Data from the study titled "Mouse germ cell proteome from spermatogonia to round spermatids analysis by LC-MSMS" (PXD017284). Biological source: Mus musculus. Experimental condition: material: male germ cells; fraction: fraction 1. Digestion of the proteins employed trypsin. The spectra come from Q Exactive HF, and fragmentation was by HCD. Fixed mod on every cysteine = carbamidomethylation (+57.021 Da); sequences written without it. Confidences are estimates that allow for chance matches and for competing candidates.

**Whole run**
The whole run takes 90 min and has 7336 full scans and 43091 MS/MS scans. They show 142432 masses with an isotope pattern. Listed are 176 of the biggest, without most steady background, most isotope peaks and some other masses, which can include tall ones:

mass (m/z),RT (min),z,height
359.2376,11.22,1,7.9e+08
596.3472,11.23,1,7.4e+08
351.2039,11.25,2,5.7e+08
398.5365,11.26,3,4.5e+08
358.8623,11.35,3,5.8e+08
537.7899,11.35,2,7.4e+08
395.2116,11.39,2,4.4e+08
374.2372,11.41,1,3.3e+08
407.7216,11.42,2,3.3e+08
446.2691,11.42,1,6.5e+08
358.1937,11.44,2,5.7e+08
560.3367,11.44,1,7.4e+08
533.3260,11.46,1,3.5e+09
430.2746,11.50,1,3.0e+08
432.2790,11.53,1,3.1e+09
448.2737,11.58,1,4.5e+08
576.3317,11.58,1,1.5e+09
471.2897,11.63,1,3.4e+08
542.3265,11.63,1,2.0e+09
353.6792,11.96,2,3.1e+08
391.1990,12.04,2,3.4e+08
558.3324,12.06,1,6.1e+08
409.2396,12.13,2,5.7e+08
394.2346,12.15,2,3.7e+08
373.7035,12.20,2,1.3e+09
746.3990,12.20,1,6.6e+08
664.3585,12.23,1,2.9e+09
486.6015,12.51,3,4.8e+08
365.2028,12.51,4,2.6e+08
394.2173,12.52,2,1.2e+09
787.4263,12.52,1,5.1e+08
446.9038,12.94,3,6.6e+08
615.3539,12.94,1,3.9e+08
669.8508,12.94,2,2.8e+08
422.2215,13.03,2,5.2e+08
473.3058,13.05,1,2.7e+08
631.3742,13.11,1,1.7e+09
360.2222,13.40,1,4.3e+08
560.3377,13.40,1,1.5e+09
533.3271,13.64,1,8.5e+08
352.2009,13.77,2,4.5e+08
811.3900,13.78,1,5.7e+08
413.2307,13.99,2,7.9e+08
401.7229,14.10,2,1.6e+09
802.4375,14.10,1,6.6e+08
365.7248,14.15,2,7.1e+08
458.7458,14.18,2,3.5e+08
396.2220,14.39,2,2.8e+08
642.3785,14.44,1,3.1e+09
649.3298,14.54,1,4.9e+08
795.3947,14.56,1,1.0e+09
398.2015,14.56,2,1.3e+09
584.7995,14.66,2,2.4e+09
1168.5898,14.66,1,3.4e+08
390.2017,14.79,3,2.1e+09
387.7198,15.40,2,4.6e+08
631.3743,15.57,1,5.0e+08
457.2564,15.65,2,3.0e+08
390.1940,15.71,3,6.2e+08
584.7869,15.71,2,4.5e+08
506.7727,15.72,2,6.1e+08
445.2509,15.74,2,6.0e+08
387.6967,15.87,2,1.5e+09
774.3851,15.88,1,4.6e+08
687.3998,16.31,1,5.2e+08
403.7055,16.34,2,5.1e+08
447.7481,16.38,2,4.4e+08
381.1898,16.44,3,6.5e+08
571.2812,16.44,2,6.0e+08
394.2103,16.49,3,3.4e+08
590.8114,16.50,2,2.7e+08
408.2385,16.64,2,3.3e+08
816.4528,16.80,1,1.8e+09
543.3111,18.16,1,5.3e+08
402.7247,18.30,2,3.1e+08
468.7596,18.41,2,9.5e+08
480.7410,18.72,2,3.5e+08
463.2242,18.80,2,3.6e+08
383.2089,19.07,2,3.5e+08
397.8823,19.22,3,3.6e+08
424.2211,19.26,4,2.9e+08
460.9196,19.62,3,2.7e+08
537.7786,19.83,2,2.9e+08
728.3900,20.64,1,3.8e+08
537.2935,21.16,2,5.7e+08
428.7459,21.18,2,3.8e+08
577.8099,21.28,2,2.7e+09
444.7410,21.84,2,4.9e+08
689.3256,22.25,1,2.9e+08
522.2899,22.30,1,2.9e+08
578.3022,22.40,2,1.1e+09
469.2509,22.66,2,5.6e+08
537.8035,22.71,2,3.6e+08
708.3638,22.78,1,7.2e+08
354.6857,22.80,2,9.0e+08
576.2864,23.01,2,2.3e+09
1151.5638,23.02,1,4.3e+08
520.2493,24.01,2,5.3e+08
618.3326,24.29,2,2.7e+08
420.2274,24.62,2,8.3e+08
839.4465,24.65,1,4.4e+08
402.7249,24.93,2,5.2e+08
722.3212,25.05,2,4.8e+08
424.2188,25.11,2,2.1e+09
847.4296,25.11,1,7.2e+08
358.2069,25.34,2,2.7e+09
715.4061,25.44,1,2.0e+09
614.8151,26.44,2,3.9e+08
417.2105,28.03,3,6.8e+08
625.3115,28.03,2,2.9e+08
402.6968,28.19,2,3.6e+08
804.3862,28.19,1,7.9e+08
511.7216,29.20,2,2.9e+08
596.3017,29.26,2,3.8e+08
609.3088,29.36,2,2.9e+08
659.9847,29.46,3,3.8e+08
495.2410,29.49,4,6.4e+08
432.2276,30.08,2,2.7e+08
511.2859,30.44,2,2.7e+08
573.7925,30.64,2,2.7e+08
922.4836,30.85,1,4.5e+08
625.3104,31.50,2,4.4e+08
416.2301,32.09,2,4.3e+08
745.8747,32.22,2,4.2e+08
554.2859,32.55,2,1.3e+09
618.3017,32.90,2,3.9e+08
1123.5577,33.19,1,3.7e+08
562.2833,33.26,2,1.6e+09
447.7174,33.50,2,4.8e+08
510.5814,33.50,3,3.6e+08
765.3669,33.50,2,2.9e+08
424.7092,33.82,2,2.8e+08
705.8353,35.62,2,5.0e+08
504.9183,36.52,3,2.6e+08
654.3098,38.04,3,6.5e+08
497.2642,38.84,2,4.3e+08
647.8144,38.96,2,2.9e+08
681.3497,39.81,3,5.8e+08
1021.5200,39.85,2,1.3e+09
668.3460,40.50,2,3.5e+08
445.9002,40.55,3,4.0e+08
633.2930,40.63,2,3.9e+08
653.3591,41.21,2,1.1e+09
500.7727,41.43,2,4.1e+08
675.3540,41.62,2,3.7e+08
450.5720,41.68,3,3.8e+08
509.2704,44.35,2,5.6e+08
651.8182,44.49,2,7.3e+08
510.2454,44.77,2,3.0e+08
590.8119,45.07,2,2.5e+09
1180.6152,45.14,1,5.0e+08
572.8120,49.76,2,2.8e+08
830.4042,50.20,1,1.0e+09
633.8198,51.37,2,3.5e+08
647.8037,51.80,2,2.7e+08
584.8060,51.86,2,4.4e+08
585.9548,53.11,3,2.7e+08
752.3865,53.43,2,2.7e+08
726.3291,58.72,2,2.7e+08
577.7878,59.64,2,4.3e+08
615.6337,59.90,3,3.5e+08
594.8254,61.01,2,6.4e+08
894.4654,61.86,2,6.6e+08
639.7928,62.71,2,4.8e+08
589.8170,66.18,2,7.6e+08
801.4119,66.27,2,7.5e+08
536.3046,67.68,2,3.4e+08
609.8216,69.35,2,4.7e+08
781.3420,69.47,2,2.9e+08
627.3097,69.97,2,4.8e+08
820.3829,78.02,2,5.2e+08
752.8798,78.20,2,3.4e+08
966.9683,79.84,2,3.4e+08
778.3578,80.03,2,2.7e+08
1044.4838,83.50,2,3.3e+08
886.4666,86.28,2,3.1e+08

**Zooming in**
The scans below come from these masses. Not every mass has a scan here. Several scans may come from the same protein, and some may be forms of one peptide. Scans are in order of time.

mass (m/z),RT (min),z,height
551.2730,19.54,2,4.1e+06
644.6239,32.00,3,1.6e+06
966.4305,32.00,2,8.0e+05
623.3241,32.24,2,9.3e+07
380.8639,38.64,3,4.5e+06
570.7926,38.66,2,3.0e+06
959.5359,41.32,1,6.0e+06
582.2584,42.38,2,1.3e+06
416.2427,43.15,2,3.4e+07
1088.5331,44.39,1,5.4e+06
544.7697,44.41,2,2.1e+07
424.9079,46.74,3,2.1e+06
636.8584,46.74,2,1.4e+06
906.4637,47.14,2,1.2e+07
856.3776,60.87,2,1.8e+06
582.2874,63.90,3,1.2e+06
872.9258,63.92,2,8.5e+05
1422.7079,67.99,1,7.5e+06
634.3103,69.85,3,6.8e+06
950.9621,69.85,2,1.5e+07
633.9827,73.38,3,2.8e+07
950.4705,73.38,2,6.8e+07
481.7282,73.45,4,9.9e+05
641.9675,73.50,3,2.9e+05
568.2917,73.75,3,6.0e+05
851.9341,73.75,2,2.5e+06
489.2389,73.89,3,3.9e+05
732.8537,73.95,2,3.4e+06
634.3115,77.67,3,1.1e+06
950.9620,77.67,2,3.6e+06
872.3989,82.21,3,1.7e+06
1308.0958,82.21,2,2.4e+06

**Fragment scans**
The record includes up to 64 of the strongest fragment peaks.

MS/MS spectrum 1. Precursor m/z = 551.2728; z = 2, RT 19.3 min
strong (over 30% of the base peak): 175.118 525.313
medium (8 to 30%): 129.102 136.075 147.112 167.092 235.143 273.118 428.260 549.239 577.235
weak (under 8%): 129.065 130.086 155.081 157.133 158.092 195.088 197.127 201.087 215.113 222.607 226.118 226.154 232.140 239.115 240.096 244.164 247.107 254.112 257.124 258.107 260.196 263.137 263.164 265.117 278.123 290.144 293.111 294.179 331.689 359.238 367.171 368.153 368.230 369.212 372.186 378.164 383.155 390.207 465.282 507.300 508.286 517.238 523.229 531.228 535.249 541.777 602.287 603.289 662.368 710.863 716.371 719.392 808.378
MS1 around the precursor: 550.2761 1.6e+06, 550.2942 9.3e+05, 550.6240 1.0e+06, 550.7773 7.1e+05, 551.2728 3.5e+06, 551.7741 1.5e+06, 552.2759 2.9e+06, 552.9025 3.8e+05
What it could be:
1) [-17.0265]-QAAEGHPPVGR (0.99)
Source protein: Cohesin subunit SA-3 (Stag3, O70576)
Peak annotations: {"y5+": 525.313, "y1+": 175.118, "a6+": 549.239, "y4+": 428.260, "internal-GH-CO": 167.092, "b6+": 577.235, "y5-NH3+": 508.286, "y1-NH3+": 158.092, "internal-AEG-H2O": 240.096, "y7+": 719.392, "internal-GH": 195.088, "internal-AE": 201.087, "internal-AEG": 258.107, "y2+": 232.140, "y6+": 662.368, "y6++": 331.689, "internal-PPV": 294.179, "a3+": 226.118, "a2+": 155.081, "b3+": 254.112, "y2-NH3+": 215.113, "b4+": 383.155, "internal-PV": 197.127}

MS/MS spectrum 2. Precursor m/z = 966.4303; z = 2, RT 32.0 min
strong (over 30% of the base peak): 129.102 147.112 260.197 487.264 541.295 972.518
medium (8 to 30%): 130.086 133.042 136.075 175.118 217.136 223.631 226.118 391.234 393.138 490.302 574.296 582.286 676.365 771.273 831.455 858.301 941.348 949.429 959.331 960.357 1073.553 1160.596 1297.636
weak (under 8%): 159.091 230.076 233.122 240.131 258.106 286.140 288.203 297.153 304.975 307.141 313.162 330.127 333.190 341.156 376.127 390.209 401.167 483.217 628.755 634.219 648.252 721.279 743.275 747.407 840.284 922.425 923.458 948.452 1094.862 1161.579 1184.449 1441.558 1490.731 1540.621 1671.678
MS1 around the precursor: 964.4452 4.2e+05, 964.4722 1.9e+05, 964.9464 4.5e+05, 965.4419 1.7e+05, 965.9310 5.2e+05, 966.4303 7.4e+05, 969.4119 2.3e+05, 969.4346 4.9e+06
What it could be:
1) SGACEEHSTPQAGEVMLK with an M+1 precursor (0.99)
Source protein: Copper-transporting ATPase 1 (Atp7a, Q64430)
Peak annotations: {"y9+": 972.518, "y1-H2O+": 129.102, "y1+": 147.112, "y2+": 260.197, "y3+": 391.234, "y1-NH3+": 130.086, "b7+": 771.273, "b9-H2O+": 941.348, "y10+": 1073.553, "y11+": 1160.596, "b8+": 858.301, "y4+": 490.302, "y12+": 1297.636, "internal-PQAGEV": 582.286, "imm. C(cam)": 133.042, "y6+": 676.365, "internal-PQ": 226.118, "b14++": 721.279, "a7+": 743.275, "b14+": 1441.558, "y7+": 747.407, "internal-PQAGE": 483.217, "b4+": 376.127, "internal-PQA": 297.153, "b6+": 634.219, "y17++": 922.425, "b15+": 1540.621, "b16+": 1671.678, "internal-AGE": 258.106, "b8-H2O+": 840.284, "b11+": 1184.449, "internal-STP": 286.140, "b13-NH3++": 648.252}

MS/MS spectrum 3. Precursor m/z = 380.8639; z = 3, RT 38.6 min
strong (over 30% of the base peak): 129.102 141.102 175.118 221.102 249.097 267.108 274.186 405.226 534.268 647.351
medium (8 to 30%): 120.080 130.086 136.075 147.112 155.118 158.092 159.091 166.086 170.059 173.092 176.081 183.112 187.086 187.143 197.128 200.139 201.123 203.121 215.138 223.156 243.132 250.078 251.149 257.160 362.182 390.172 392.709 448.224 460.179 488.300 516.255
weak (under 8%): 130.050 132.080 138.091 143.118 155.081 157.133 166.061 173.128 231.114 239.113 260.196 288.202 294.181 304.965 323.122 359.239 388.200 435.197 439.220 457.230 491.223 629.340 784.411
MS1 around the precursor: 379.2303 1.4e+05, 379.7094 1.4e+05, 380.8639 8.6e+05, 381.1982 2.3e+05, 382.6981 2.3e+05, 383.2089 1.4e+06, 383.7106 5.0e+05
What it could be:
1) NLEHLEMVR (0.99)
Source protein: F-box only protein 38 (Fbxo38, Q8BMI0)
Peak annotations: {"y1+": 175.118, "y3+": 405.226, "y5+": 647.351, "internal-EH-H2O": 249.097, "y2+": 274.186, "y4+": 534.268, "internal-EH": 267.108, "a2+": 200.139, "y6++": 392.709, "y7-H2O++": 448.224, "y1-NH3+": 158.092, "y4-H2O+": 516.255, "internal-HL": 251.149, "y2-NH3+": 257.160, "internal-LE": 243.132, "internal-LE-CO": 215.138, "internal-HL-CO": 223.156, "internal-MV-CO": 203.121, "y6+": 784.411, "y3-NH3+": 388.200, "internal-EH-CO": 239.113, "y7++": 457.230, "y5-H2O+": 629.340, "internal-MV": 231.114}

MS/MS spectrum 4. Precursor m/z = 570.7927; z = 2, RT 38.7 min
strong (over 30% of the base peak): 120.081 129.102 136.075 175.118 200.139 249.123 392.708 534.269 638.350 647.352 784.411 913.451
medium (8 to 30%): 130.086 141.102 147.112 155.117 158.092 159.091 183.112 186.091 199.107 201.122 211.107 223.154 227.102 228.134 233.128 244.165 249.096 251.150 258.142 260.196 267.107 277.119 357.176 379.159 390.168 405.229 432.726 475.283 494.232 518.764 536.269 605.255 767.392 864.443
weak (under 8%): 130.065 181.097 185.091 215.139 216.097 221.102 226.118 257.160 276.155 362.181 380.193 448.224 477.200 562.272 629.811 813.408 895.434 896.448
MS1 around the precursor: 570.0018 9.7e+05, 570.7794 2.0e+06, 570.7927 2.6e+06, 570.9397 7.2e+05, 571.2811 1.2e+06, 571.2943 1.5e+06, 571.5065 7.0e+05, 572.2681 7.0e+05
Same neutral mass as scan 3, at another charge and at about the same time. Recurring here: scan 3's y1+, y3+, y4+, y5+, y6+ and y6++.
What it could be:
1) NLEHLEMVR (0.99)
Source protein: F-box only protein 38 (Fbxo38, Q8BMI0)
Peak annotations: {"a2+": 200.139, "y6+": 784.411, "y5+": 647.352, "y1+": 175.118, "y7+": 913.451, "y4+": 534.269, "y6++": 392.708, "y6-NH3+": 767.392, "b2+": 228.134, "y3+": 405.229, "b4+": 494.232, "y1-NH3+": 158.092, "b2-NH3+": 211.107, "b3+": 357.176, "y7-H2O++": 448.224, "internal-LEH": 380.193, "internal-LEH-H2O": 362.181, "y2-NH3+": 257.160, "y7-H2O+": 895.434}

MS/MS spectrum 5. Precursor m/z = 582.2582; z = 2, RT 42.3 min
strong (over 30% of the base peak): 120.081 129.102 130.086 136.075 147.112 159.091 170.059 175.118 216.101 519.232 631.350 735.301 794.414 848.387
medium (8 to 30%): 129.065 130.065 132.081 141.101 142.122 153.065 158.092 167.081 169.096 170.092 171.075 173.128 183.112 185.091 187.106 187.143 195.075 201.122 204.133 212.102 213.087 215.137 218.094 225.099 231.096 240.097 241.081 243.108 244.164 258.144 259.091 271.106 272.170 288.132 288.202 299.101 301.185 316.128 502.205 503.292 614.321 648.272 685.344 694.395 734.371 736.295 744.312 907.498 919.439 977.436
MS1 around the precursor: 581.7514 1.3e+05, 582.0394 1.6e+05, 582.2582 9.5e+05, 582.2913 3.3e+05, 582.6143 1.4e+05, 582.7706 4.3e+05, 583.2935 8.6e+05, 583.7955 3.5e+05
What it could be:
1) WEISEPCSR (0.99)
Source protein: Cohesin subunit SA-3 (Stag3, O70576)
Peak annotations: {"y1+": 175.118, "imm. W": 159.091, "y4+": 519.232, "y7+": 848.387, "y6+": 735.301, "b2+": 316.128, "y8+": 977.436, "a2+": 288.132, "y4-NH3+": 502.205, "y1-NH3+": 158.092, "y5+": 648.272}

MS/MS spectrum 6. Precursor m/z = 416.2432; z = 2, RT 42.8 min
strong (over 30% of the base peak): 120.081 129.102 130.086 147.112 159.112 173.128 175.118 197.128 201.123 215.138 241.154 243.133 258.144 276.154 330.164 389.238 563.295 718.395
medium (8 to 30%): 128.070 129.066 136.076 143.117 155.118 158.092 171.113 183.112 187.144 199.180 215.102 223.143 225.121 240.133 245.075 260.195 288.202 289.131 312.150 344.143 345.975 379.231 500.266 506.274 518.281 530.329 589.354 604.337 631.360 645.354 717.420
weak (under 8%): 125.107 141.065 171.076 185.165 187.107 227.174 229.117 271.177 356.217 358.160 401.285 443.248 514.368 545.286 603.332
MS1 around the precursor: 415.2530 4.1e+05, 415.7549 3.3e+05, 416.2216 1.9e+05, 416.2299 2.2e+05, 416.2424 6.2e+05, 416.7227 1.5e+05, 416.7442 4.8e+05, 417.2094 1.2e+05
What it could be:
1) LESLLEK (0.70)
2) LTVEELK (0.25)
Source protein: Cohesin subunit SA-3 (Stag3, O70576) (or a close relative), if the peptide is right
Peak annotations for the leading candidate: {"y1+": 147.112, "y1-H2O+": 129.102, "a2+": 215.138, "y3+": 389.238, "y2-H2O+": 258.144, "b2+": 243.133, "y1-NH3+": 130.086, "y6+": 718.395, "y2+": 276.154, "b3+": 330.164, "y5+": 589.354, "b2-H2O+": 225.121, "b3-H2O+": 312.150, "b4+": 443.248, "internal-LLE": 356.217}

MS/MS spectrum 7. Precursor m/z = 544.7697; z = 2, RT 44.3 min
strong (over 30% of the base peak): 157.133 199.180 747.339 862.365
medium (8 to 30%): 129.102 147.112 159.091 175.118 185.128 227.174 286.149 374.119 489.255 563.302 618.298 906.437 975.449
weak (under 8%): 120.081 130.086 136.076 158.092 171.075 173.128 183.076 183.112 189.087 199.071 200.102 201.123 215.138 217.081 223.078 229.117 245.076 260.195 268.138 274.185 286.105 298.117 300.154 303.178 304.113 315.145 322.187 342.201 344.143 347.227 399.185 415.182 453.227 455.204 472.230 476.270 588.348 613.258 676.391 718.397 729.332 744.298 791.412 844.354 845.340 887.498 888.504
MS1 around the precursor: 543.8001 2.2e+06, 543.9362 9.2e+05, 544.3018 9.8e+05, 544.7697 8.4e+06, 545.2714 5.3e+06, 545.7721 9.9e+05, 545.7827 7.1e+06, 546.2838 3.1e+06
What it could be:
1) LLDEEWQR (0.99)
Source protein: Cohesin subunit SA-3 (Stag3, O70576)
Peak annotations: {"y6+": 862.365, "a2+": 199.180, "y5+": 747.339, "y1+": 175.118, "y7+": 975.449, "y3+": 489.255, "y4+": 618.298, "b2+": 227.174, "y2-NH3+": 286.149, "imm. W": 159.091, "internal-DEE": 374.119, "internal-DE-CO": 217.081, "internal-DE": 245.076, "internal-LD": 229.117, "y2+": 303.178, "y6-NH3+": 845.340, "internal-LD-CO": 201.123, "y3-NH3+": 472.230, "y5-H2O+": 729.332, "b3+": 342.201, "y1-NH3+": 158.092, "internal-WQ": 315.145, "y6-H2O+": 844.354}

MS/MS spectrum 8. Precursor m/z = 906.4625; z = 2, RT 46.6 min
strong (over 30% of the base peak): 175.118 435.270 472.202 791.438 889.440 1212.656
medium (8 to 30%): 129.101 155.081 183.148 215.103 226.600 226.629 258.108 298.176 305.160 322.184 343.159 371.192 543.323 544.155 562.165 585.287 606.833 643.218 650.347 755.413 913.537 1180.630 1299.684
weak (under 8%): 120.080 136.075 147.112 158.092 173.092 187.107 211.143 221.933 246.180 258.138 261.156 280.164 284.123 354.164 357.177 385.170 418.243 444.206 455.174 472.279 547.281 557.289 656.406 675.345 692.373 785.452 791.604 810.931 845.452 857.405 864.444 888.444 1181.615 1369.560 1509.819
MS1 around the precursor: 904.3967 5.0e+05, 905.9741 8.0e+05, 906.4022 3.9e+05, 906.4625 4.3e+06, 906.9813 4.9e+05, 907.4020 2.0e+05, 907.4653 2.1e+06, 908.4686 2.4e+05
What it could be: unidentified

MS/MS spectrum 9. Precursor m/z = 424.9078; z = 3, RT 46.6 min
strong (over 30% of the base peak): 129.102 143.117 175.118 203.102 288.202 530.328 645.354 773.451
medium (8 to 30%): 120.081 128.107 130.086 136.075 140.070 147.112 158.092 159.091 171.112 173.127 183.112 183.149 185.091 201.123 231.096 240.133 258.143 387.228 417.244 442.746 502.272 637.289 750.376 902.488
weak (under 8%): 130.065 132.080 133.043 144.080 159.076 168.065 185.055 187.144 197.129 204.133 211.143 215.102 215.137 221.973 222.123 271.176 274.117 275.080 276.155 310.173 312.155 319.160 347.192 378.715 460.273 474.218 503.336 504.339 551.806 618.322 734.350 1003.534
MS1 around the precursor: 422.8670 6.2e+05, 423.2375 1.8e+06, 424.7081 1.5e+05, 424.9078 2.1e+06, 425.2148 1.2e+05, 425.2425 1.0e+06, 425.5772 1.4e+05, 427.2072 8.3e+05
What it could be:
1) GLVTEKDLELR (0.99)
Source protein: HAUS augmin-like complex subunit 8 (Haus8, Q99L00)
Peak annotations: {"a2+": 143.117, "y5+": 645.354, "y1+": 175.118, "y2+": 288.202, "y6+": 773.451, "internal-TE-CO": 203.102, "y4+": 530.328, "internal-VT-H2O": 183.112, "b2+": 171.112, "y7+": 902.488, "y6++": 387.228, "internal-VT": 201.123, "internal-EK-H2O": 240.133, "y8++": 502.272, "internal-VT-CO": 173.127, "y3+": 417.244, "internal-EK": 258.143, "y1-NH3+": 158.092, "internal-TE": 231.096, "y7-H2O++": 442.746, "y8+": 1003.534, "y6-NH3++": 378.715, "y9++": 551.806, "y2-NH3+": 271.176, "internal-TEKD": 474.218}

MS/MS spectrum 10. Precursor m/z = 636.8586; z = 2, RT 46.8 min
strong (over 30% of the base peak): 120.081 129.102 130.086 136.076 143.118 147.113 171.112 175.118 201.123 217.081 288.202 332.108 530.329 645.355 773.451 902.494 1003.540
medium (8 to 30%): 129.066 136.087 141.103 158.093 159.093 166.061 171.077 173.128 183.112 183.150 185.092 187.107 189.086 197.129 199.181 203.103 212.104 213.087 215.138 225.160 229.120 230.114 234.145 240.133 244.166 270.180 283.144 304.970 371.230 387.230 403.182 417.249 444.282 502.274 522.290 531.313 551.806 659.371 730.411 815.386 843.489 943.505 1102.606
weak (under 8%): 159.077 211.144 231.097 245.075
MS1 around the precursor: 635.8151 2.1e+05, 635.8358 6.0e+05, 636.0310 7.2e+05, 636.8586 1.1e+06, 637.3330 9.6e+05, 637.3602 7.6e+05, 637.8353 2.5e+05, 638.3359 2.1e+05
Same neutral mass as scan 9, in a different charge state and at about the same time. Shared peaks include scan 9's y4+, y5+, y6+, y6++, y7+, y8+, y8++ and y9++.
What it could be:
1) GLVTEKDLELR (0.99)
Source protein: HAUS augmin-like complex subunit 8 (Haus8, Q99L00)
Peak annotations: {"y8+": 1003.540, "y1+": 175.118, "a2+": 143.118, "y2+": 288.202, "b2+": 171.112, "y6+": 773.451, "y4+": 530.329, "y5+": 645.355, "y7+": 902.494, "y8++": 502.274, "y9+": 1102.606, "b3+": 270.180, "y1-NH3+": 158.093, "b4+": 371.230, "y6++": 387.230, "y3+": 417.249, "y9++": 551.806}

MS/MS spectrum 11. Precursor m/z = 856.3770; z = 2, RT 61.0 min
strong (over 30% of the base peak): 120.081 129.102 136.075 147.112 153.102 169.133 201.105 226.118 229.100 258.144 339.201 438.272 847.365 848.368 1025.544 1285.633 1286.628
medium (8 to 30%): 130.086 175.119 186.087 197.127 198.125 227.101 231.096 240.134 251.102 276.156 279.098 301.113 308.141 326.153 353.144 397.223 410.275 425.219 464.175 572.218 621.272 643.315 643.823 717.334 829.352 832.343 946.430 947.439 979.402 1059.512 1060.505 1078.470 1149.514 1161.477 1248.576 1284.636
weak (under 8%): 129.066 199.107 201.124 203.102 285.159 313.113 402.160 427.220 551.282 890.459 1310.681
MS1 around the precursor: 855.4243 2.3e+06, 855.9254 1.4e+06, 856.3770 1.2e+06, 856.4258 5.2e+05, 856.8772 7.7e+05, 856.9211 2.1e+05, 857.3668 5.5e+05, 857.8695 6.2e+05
What it could be:
1) YDGQVAVFGSDFQEK and a sodium ion in place of a proton (+21.982 Da), position not fixed by the fragments (0.90)
Source protein: Ubiquitin-like modifier-activating enzyme 1 (Uba1, Q02053)
Peak annotations: {"parent-H2O++": 847.365, "imm. Y": 136.075, "y1-H2O+": 129.102, "y1+": 147.112, "y2-H2O+": 258.144, "imm. F": 120.081, "y2+": 276.156, "y10+": 1149.514, "b2+": 279.098, "y1-NH3+": 130.086, "y8+": 979.402, "b11+": 1161.477, "b4+": 464.175, "y9+": 1078.470, "y13++": 717.334, "y11+": 1248.576, "y7+": 832.343, "internal-DGQ": 301.113, "a2+": 251.102, "y4+": 551.282}

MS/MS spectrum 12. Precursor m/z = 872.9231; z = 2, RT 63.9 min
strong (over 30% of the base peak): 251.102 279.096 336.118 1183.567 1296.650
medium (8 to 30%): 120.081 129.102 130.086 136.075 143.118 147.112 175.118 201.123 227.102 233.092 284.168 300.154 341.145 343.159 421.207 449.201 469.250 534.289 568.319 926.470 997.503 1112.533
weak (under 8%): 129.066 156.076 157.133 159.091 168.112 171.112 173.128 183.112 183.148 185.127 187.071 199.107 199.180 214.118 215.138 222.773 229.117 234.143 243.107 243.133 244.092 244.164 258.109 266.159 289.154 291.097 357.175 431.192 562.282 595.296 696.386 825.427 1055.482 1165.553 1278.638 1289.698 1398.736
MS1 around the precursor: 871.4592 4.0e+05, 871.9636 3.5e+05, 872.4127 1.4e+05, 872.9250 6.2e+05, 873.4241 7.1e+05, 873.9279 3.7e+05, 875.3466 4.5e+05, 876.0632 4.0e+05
What it could be:
1) N[+0.9840]YGILADATEQVGQHK (0.98)
Source protein: Apoptosis inhibitor 5 (Api5, O35841)
Peak annotations: {"b3+": 336.118, "y11+": 1183.567, "y12+": 1296.650, "b2+": 279.096, "a2+": 251.102, "a4+": 421.207, "y4+": 469.250, "y10+": 1112.533, "y1-H2O+": 129.102, "imm. Y": 136.075, "y9+": 997.503, "b4+": 449.201, "internal-GI-CO": 143.118, "y2+": 284.168, "y1+": 147.112, "y8+": 926.470, "y5+": 568.319, "a5+": 534.289, "y1-NH3+": 130.086, "internal-LAD": 300.154, "internal-GI": 171.112, "y7+": 825.427, "y6+": 696.386, "y11-H2O+": 1165.553, "y2-H2O+": 266.159, "b5+": 562.282, "y12-H2O+": 1278.638, "internal-EQ": 258.109, "internal-AD": 187.071, "internal-LA-CO": 157.133, "internal-EQV": 357.175, "internal-LA": 185.127, "b4-H2O+": 431.192}

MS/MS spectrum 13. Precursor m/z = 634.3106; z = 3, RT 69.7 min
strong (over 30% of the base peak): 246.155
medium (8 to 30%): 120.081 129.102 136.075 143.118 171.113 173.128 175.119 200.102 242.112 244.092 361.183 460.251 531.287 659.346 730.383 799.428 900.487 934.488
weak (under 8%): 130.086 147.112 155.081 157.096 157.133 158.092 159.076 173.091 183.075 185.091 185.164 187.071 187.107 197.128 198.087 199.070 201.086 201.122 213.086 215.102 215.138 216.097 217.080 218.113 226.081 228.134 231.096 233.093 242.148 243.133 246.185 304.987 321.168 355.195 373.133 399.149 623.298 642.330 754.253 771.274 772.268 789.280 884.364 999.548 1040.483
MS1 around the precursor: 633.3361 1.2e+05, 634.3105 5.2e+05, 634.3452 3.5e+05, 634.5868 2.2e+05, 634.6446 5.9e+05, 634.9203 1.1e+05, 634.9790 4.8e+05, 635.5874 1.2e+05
What it could be:
1) NEEDATELVGLAQAVN[+0.9840]AR (0.99)
Source protein: Ubiquitin-like modifier-activating enzyme 1 (Uba1, Q02053)
Peak annotations: {"y2+": 246.155, "y1+": 175.119, "y3+": 361.183, "y9+": 900.487, "y7+": 730.383, "internal-VG-CO": 129.102, "y5+": 531.287, "y6+": 659.346, "internal-AQ": 200.102, "y4+": 460.251, "b2+": 244.092, "internal-GL-CO": 143.118, "internal-GL": 171.113, "b7-H2O+": 771.274, "a2+": 216.097, "b2-H2O+": 226.081, "y1-NH3+": 158.092, "b3+": 373.133, "y10+": 999.548, "b7-NH3+": 772.268, "internal-AT-H2O": 155.081, "internal-VN[+0.9840]-CO": 187.107, "internal-DA": 187.071, "internal-VG": 157.096, "internal-GLA": 242.148, "internal-TE-H2O": 213.086, "internal-VN[+0.9840]": 215.102, "internal-EL-CO": 215.138, "internal-EL": 243.133, "b8-H2O+": 884.364, "internal-AT": 173.091, "internal-TE": 231.096, "internal-DA-CO": 159.076}

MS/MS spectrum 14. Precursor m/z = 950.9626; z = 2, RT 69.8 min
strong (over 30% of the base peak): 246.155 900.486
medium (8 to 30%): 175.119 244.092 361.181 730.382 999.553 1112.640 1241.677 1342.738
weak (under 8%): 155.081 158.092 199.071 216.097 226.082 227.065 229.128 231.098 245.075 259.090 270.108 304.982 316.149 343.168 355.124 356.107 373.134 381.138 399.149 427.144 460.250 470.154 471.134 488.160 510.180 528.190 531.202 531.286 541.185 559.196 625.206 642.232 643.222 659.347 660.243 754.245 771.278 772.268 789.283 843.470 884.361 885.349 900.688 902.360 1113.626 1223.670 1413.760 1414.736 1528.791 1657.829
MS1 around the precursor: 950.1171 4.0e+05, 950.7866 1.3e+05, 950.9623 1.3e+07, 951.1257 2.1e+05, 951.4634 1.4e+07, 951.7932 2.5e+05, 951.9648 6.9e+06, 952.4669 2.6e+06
Same neutral mass as scan 13, at another charge and at about the same time. The peaks in common include scan 13's y2+, y3+, y4+, y5+, y6+, y7+, y9+ and y10+.
What it could be:
1) NEEDATELVGLAQAVN[+0.9840]AR (0.99)
Source protein: Ubiquitin-like modifier-activating enzyme 1 (Uba1, Q02053)
Peak annotations: {"y2+": 246.155, "y9+": 900.486, "y10+": 999.553, "y3+": 361.181, "b2+": 244.092, "y11+": 1112.640, "y7+": 730.382, "y13+": 1342.738, "y12+": 1241.677, "y1+": 175.119, "b4+": 488.160, "b3+": 373.134, "a2+": 216.097, "y15+": 1528.791, "y8+": 843.470, "b2-H2O+": 226.082, "y6+": 659.347, "b3-NH3+": 356.107, "y5+": 531.286, "b5+": 559.196, "b7-H2O+": 771.278, "y14+": 1413.760, "y4+": 460.250, "b2-NH3+": 227.065, "b6-H2O+": 642.232, "b7+": 789.283, "b7-NH3+": 772.268, "b8-H2O+": 884.361, "b8+": 902.360, "b6+": 660.243, "y16+": 1657.829, "internal-ED": 245.075, "internal-TE": 231.098, "b6-NH3+": 643.222, "a5+": 531.202, "y2-NH3+": 229.128, "b8-NH3+": 885.349, "b3-H2O+": 355.124, "b5-H2O+": 541.185, "b4-NH3+": 471.134, "y12-H2O+": 1223.670, "b4-H2O+": 470.154, "internal-EE": 259.090, "y1-NH3+": 158.092}

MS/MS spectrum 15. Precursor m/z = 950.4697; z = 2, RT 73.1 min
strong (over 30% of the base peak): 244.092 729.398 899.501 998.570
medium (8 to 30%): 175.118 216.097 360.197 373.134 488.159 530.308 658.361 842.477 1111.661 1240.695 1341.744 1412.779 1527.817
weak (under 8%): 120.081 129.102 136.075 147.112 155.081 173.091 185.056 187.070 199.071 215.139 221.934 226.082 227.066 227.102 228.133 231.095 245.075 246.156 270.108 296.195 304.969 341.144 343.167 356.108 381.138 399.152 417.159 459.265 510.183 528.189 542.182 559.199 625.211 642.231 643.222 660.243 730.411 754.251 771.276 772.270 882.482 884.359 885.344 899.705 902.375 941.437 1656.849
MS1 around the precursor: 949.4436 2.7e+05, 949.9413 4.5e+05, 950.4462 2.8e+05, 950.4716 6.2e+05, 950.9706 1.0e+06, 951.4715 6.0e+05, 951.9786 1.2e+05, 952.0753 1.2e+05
Compared with scan 13, this peptide measures about 0.99 Da lighter. Shared peaks include that scan's b2+, b3+, y1+ and y2+. Moved by the same mass: scan 13's y3+ to 360.197, y4+ to 459.265, y5+ to 530.308, y6+ to 658.361, y7+ to 729.398.
What it could be:
1) NEEDATELVGLAQAVNAR (0.99)
Source protein: Ubiquitin-like modifier-activating enzyme 1 (Uba1, Q02053)
Peak annotations: {"y9+": 899.501, "y10+": 998.570, "y7+": 729.398, "b2+": 244.092, "y11+": 1111.661, "y13+": 1341.744, "y12+": 1240.695, "y6+": 658.361, "y8+": 842.477, "a2+": 216.097, "y1+": 175.118, "y5+": 530.308, "y3+": 360.197, "b4+": 488.159, "b3+": 373.134, "y15+": 1527.817, "y14+": 1412.779, "b3-NH3+": 356.108, "y4+": 459.265, "b2-H2O+": 226.082, "b5+": 559.199, "y2+": 246.156, "y3-NH3+": 343.167, "b7-H2O+": 771.276, "b6-H2O+": 642.231, "b2-NH3+": 227.066, "internal-EDAT": 417.159, "y16+": 1656.849, "internal-DA": 187.070, "y9-NH3+": 882.482, "b8+": 902.375, "b8-H2O+": 884.359, "internal-TE": 231.095, "b6-NH3+": 643.222, "b8-NH3+": 885.344, "b6+": 660.243, "internal-ED": 245.075, "internal-AT": 173.091, "internal-AT-H2O": 155.081}

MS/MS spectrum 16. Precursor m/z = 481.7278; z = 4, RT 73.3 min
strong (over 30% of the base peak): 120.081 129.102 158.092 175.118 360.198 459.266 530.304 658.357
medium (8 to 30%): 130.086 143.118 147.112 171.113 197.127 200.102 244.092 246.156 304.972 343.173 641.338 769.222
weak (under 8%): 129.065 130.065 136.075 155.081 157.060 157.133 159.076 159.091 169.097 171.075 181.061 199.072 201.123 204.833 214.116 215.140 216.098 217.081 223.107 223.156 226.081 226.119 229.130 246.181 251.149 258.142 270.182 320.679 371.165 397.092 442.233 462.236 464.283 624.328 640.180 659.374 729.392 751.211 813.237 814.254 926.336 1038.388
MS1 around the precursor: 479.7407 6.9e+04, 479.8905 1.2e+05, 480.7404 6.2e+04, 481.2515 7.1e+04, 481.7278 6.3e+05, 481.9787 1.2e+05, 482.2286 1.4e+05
Against scan 15, the neutral mass is about 23.96 Da heavier. The peaks in common include that scan's b2+, y1+, y2+, y3+, y4+, y5+, y6+ and y7+. Shifted by that mass: scan 15's b3+ to 397.092, b8+ to 926.336.
What it could be:
1) NEEDATELVGLAQAVNAR with an aluminium ion in place of three protons (+23.958 Da); the site is not settled (0.90)
Source protein: Ubiquitin-like modifier-activating enzyme 1 (Uba1, Q02053)
Peak annotations: {"y5+": 530.304, "y3+": 360.198, "y4+": 459.266, "y1+": 175.118, "y6+": 658.357, "y1-NH3+": 158.092, "y6-NH3+": 641.338, "y3-NH3+": 343.173, "internal-GL-CO": 143.118, "y2+": 246.156, "internal-GL": 171.113, "b2+": 244.092, "internal-AQ": 200.102, "b8+": 926.336, "y2-NH3+": 229.130, "a2+": 216.098, "y7+": 729.392, "internal-LVG": 270.182, "b2-H2O+": 226.081, "b3+": 397.092, "internal-VN": 214.116}

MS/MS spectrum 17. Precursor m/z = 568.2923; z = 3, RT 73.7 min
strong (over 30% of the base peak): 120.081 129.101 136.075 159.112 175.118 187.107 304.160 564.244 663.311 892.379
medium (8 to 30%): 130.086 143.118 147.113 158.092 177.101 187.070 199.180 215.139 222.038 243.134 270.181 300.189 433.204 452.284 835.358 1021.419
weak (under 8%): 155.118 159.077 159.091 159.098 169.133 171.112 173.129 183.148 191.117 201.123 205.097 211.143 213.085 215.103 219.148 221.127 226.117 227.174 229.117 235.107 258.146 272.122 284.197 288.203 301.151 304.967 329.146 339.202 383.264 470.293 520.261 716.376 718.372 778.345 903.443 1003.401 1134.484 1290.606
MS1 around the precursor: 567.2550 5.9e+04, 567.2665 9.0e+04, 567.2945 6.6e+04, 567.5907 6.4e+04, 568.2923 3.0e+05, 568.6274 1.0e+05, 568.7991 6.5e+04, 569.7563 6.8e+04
What it could be:
1) SVIIGVIEGGDVMEER (0.99)
Source protein: Queuine tRNA-ribosyltransferase accessory subunit 2 (Qtrt2, B8ZXI1)
Peak annotations: {"a2+": 159.112, "y1+": 175.118, "y4+": 564.244, "b2+": 187.107, "y8+": 892.379, "y2+": 304.160, "y5+": 663.311, "internal-IE-CO": 215.139, "y9+": 1021.419, "y3+": 433.204, "internal-IE": 243.134, "y7+": 835.358, "b3+": 300.189, "y1-NH3+": 158.092, "b5-H2O+": 452.284, "internal-IGV": 270.181, "internal-II-CO": 199.180, "internal-IG-CO": 143.118, "internal-EG": 187.070, "internal-IIG": 284.197, "b5+": 470.293, "internal-GDV": 272.122, "y6+": 778.345, "internal-EG-CO": 159.077, "internal-II": 227.174, "y9-H2O+": 1003.401, "internal-DV": 215.103, "internal-IG": 171.112, "y12+": 1290.606, "internal-VIIG": 383.264, "internal-GGDV": 329.146}

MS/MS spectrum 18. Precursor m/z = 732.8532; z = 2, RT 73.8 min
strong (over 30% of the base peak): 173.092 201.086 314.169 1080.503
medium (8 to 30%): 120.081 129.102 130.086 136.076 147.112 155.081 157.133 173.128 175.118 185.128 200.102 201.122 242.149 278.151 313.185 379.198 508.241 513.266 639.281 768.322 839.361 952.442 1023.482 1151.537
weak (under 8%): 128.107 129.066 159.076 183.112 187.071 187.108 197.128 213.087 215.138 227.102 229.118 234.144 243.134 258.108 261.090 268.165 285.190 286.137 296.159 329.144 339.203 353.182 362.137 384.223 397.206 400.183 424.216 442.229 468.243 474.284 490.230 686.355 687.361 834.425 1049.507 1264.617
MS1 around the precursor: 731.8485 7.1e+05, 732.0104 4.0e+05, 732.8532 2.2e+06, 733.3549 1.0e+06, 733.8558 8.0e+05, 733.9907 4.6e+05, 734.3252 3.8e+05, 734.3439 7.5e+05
What it could be:
1) AELAGALAEMETMK (0.99)
Source protein: Rab GTPase-binding effector protein 2 (Rabep2, Q91WG2)
Peak annotations: {"b2+": 201.086, "a2+": 173.092, "y10+": 1080.503, "b3+": 314.169, "y7+": 839.361, "y11+": 1151.537, "y5+": 639.281, "y8+": 952.442, "y3+": 379.198, "y1-H2O+": 129.102, "internal-LAG": 242.149, "y6+": 768.322, "internal-LAGA": 313.185, "internal-LA": 185.128, "y1+": 147.112, "y4+": 508.241, "internal-AGA": 200.102, "y1-NH3+": 130.086, "y9+": 1023.482, "internal-LA-CO": 157.133, "y2+": 278.151, "b6+": 513.266, "b5+": 442.229, "y12+": 1264.617, "b3-H2O+": 296.159, "internal-MET": 362.137, "internal-EL": 243.134, "internal-EM": 261.090, "b5-H2O+": 424.216, "internal-AG": 129.066, "y4-H2O+": 490.230, "internal-EL-CO": 215.138}

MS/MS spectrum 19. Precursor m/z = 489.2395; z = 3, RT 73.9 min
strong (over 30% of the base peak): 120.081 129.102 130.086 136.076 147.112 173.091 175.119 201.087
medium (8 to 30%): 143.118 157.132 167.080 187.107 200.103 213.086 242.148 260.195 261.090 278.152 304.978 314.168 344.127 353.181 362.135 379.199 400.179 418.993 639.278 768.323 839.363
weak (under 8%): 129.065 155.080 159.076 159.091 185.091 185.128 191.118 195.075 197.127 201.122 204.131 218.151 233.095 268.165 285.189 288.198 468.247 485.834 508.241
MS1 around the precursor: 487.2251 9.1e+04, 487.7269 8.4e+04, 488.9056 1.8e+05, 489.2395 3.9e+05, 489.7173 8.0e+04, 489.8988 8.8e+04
What it could be:
1) AELAGALAEMETMK with an M+1 precursor (0.99)
Source protein: Rab GTPase-binding effector protein 2 (Rabep2, Q91WG2)
Peak annotations: {"y1+": 147.112, "y1-H2O+": 129.102, "b2+": 201.087, "a2+": 173.091, "y1-NH3+": 130.086, "internal-LAG": 242.148, "y3+": 379.199, "internal-AGA": 200.103, "y5+": 639.278, "y7+": 839.363, "y2+": 278.152, "b3+": 314.168, "y6+": 768.323, "internal-MET": 362.135, "internal-MET-H2O": 344.127, "y4+": 508.241}

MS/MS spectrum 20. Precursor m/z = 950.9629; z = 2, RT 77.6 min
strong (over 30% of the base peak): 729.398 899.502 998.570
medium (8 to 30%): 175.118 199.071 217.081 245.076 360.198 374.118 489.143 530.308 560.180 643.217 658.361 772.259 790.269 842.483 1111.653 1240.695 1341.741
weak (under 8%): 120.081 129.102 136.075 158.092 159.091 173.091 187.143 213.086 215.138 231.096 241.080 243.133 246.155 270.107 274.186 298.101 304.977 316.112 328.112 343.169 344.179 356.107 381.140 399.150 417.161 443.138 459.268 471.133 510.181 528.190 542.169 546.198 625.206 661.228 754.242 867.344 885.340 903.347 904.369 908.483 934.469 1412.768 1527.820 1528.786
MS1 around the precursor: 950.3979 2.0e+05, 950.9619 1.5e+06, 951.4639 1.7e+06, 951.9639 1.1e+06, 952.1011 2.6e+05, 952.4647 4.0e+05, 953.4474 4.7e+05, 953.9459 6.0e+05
Against scan 15, this peptide measures about 0.99 Da heavier. Shared peaks include that scan's y7+, y8+, y9+, y10+, y11+, y12+, y13+ and y14+. Shifted by that mass: that scan's b2+ to 245.076, b3+ to 374.118, b4+ to 489.143, b5+ to 560.180, b6+ to 661.228.
What it could be:
1) N[+0.9840]EEDATELVGLAQAVNAR (0.99)
Source protein: Ubiquitin-like modifier-activating enzyme 1 (Uba1, Q02053)
Peak annotations: {"y9+": 899.502, "y10+": 998.570, "y7+": 729.398, "y11+": 1111.653, "b2+": 245.076, "y12+": 1240.695, "y13+": 1341.741, "b7-H2O+": 772.259, "y8+": 842.483, "y6+": 658.361, "y1+": 175.118, "y5+": 530.308, "y3+": 360.198, "a2+": 217.081, "b3+": 374.118, "b4+": 489.143, "b5+": 560.180, "b7+": 790.269, "b6-H2O+": 643.217, "b4-H2O+": 471.133, "y14+": 1412.768, "y4+": 459.268, "b3-H2O+": 356.107, "b8+": 903.347, "b8-H2O+": 885.340, "y2+": 246.155, "internal-TE": 231.096, "b6+": 661.228, "internal-TEL": 344.179, "internal-EDAT": 417.161, "internal-EDA": 316.112, "b5-H2O+": 542.169, "internal-AT": 173.091, "y3-NH3+": 343.169, "internal-EL-CO": 215.138, "internal-TE-H2O": 213.086, "internal-EDA-H2O": 298.101, "internal-EL": 243.133, "y1-NH3+": 158.092}

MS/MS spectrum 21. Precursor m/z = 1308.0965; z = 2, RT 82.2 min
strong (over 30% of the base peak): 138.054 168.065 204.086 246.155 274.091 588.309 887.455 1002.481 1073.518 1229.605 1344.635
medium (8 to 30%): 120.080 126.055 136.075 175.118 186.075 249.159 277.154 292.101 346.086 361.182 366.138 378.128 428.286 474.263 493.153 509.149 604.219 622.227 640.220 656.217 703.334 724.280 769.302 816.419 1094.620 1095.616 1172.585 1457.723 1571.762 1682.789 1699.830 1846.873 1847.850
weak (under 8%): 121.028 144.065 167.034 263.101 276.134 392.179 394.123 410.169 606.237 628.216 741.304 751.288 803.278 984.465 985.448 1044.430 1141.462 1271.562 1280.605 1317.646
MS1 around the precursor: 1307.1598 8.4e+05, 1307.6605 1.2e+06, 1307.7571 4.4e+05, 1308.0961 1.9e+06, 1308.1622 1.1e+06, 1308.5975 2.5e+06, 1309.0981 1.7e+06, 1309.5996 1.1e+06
What it could be:
1) IYDDDFFQNLDGVAN[+0.9840]ALDNIDAR (0.99)
Source protein: Ubiquitin-like modifier-activating enzyme 1 (Uba1, Q02053)
Peak annotations: {"y2+": 246.155, "y8+": 887.455, "y10+": 1073.518, "y9+": 1002.481, "y5+": 588.309, "y12+": 1229.605, "y13+": 1344.635, "y3+": 361.182, "y7+": 816.419, "y15+": 1571.762, "y1+": 175.118, "y6+": 703.334, "internal-YDDD": 509.149, "y14+": 1457.723, "a2+": 249.159, "internal-DDDF": 493.153, "imm. F": 120.080, "y16-NH3+": 1682.789, "internal-DDD": 346.086, "imm. Y": 136.075, "b5+": 622.227, "internal-DDF": 378.128, "y17+": 1846.873, "b2+": 277.154, "y16+": 1699.830, "b5-H2O+": 604.219, "b6+": 769.302, "y11+": 1172.585, "y4+": 474.263, "internal-FQ": 276.134, "b3+": 392.179, "y9-NH3+": 985.448, "b6-H2O+": 751.288, "a6+": 741.304, "internal-DFF": 410.169, "internal-DF": 263.101, "b10+": 1271.562, "internal-YDD": 394.123, "b8+": 1044.430, "y9-H2O+": 984.465}

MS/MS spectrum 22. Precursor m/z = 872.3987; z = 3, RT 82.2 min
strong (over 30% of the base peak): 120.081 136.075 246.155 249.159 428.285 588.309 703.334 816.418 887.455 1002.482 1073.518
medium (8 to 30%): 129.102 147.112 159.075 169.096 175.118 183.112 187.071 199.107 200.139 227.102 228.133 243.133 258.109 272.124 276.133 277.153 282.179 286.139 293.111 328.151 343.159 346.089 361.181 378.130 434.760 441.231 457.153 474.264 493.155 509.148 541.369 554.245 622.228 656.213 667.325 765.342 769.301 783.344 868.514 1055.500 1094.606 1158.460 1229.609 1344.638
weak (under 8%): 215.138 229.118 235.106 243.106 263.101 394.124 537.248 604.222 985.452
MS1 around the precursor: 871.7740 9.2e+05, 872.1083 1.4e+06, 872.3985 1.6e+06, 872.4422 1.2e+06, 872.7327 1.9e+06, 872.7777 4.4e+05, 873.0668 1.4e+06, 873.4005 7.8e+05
Same neutral mass as scan 21, in a different charge state and at about the same time. Recurring here: that scan's y5+, y6+, y7+, y8+, y9+, y10+, y12+ and y13+.
What it could be:
1) IYDDDFFQNLDGVAN[+0.9840]ALDNIDAR (0.99)
Source protein: Ubiquitin-like modifier-activating enzyme 1 (Uba1, Q02053)
Peak annotations: {"y10+": 1073.518, "y2+": 246.155, "y9+": 1002.482, "imm. Y": 136.075, "y7+": 816.418, "y5+": 588.309, "y6+": 703.334, "y8+": 887.455, "imm. F": 120.081, "a2+": 249.159, "y1+": 175.118, "internal-NL": 228.133, "y3+": 361.181, "internal-AN[+0.9840]": 187.071, "b6+": 769.301, "internal-FQ": 276.133, "y12+": 1229.609, "internal-NLD": 343.159, "b5+": 622.228, "internal-NL-CO": 200.139, "internal-DDF": 378.130, "b9+": 1158.460, "y13+": 1344.638, "internal-DGV": 272.124, "b2+": 277.153, "internal-DDD": 346.089, "internal-AN[+0.9840]A": 258.109, "internal-YDDD": 509.148, "internal-LDG": 286.139, "internal-DDDF": 493.155, "y4+": 474.264, "internal-AN[+0.9840]-CO": 159.075, "y10-H2O+": 1055.500, "internal-LD": 229.118, "internal-DF": 263.101, "y9-NH3+": 985.452, "internal-DF-CO": 235.106, "internal-YDD": 394.124, "internal-QN": 243.106, "b5-H2O+": 604.222}

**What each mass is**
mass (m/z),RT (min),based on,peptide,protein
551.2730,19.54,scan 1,[-17.0265]-QAAEGHPPVGR,Stag3
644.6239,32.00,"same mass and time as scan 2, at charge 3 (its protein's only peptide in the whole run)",SGACEEHSTPQAGEVMLK with an M+1 precursor,Atp7a (rests on one peptide)
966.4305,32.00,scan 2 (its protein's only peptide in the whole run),SGACEEHSTPQAGEVMLK with an M+1 precursor,Atp7a (rests on one peptide)
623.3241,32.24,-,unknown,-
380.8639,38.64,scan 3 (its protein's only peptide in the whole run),NLEHLEMVR,Fbxo38 (rests on one peptide)
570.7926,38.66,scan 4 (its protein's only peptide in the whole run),NLEHLEMVR,Fbxo38 (rests on one peptide)
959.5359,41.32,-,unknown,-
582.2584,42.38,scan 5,WEISEPCSR,Stag3
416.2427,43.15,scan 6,LESLLEK (uncertain),"Stag3 (or a close relative), if the peptide is right"
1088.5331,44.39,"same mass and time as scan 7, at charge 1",LLDEEWQR,Stag3
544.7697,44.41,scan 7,LLDEEWQR,Stag3
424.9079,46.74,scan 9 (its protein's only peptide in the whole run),GLVTEKDLELR,Haus8 (rests on one peptide)
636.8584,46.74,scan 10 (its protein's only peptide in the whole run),GLVTEKDLELR,Haus8 (rests on one peptide)
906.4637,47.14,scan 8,unknown,-
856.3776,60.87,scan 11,YDGQVAVFGSDFQEK with a sodium ion in place of a proton (+21.982 Da); the site is not settled,Uba1
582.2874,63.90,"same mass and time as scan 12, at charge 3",N[+0.9840]YGILADATEQVGQHK,Api5
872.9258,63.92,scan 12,N[+0.9840]YGILADATEQVGQHK,Api5
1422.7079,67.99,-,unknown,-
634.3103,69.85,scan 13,NEEDATELVGLAQAVN[+0.9840]AR,Uba1
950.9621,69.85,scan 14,NEEDATELVGLAQAVN[+0.9840]AR,Uba1
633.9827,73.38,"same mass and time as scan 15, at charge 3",NEEDATELVGLAQAVNAR,Uba1
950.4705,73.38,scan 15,NEEDATELVGLAQAVNAR,Uba1
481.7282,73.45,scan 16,NEEDATELVGLAQAVNAR with an aluminium ion in place of three protons (+23.958 Da); the site is not settled,Uba1
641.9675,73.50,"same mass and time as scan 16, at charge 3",NEEDATELVGLAQAVNAR + an aluminium ion in place of three protons (+23.958 Da) (site open),Uba1
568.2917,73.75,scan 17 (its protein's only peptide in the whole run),SVIIGVIEGGDVMEER,Qtrt2 (rests on one peptide)
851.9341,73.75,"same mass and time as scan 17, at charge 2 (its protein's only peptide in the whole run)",SVIIGVIEGGDVMEER,Qtrt2 (rests on one peptide)
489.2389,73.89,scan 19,AELAGALAEMETMK with an M+1 precursor,Rabep2
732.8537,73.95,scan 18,AELAGALAEMETMK,Rabep2
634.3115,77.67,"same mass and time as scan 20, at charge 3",N[+0.9840]EEDATELVGLAQAVNAR,Uba1
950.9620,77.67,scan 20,N[+0.9840]EEDATELVGLAQAVNAR,Uba1
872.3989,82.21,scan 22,IYDDDFFQNLDGVAN[+0.9840]ALDNIDAR,Uba1
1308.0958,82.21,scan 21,IYDDDFFQNLDGVAN[+0.9840]ALDNIDAR,Uba1

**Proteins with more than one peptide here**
- Scans 1, 5 and 7: 3 peptides of Cohesin subunit SA-3 (Stag3, O70576). These scans cover residues 559-569, 733-741 and 1204-1211 of its 1240 residues. Scan 6 may belong here too.
- Scans 11, 13, 14, 15, 16, 20, 21 and 22: 3 peptides of Ubiquitin-like modifier-activating enzyme 1 (Uba1, Q02053). These scans cover residues 351-368, 451-465 and 559-581 of its 1058 residues.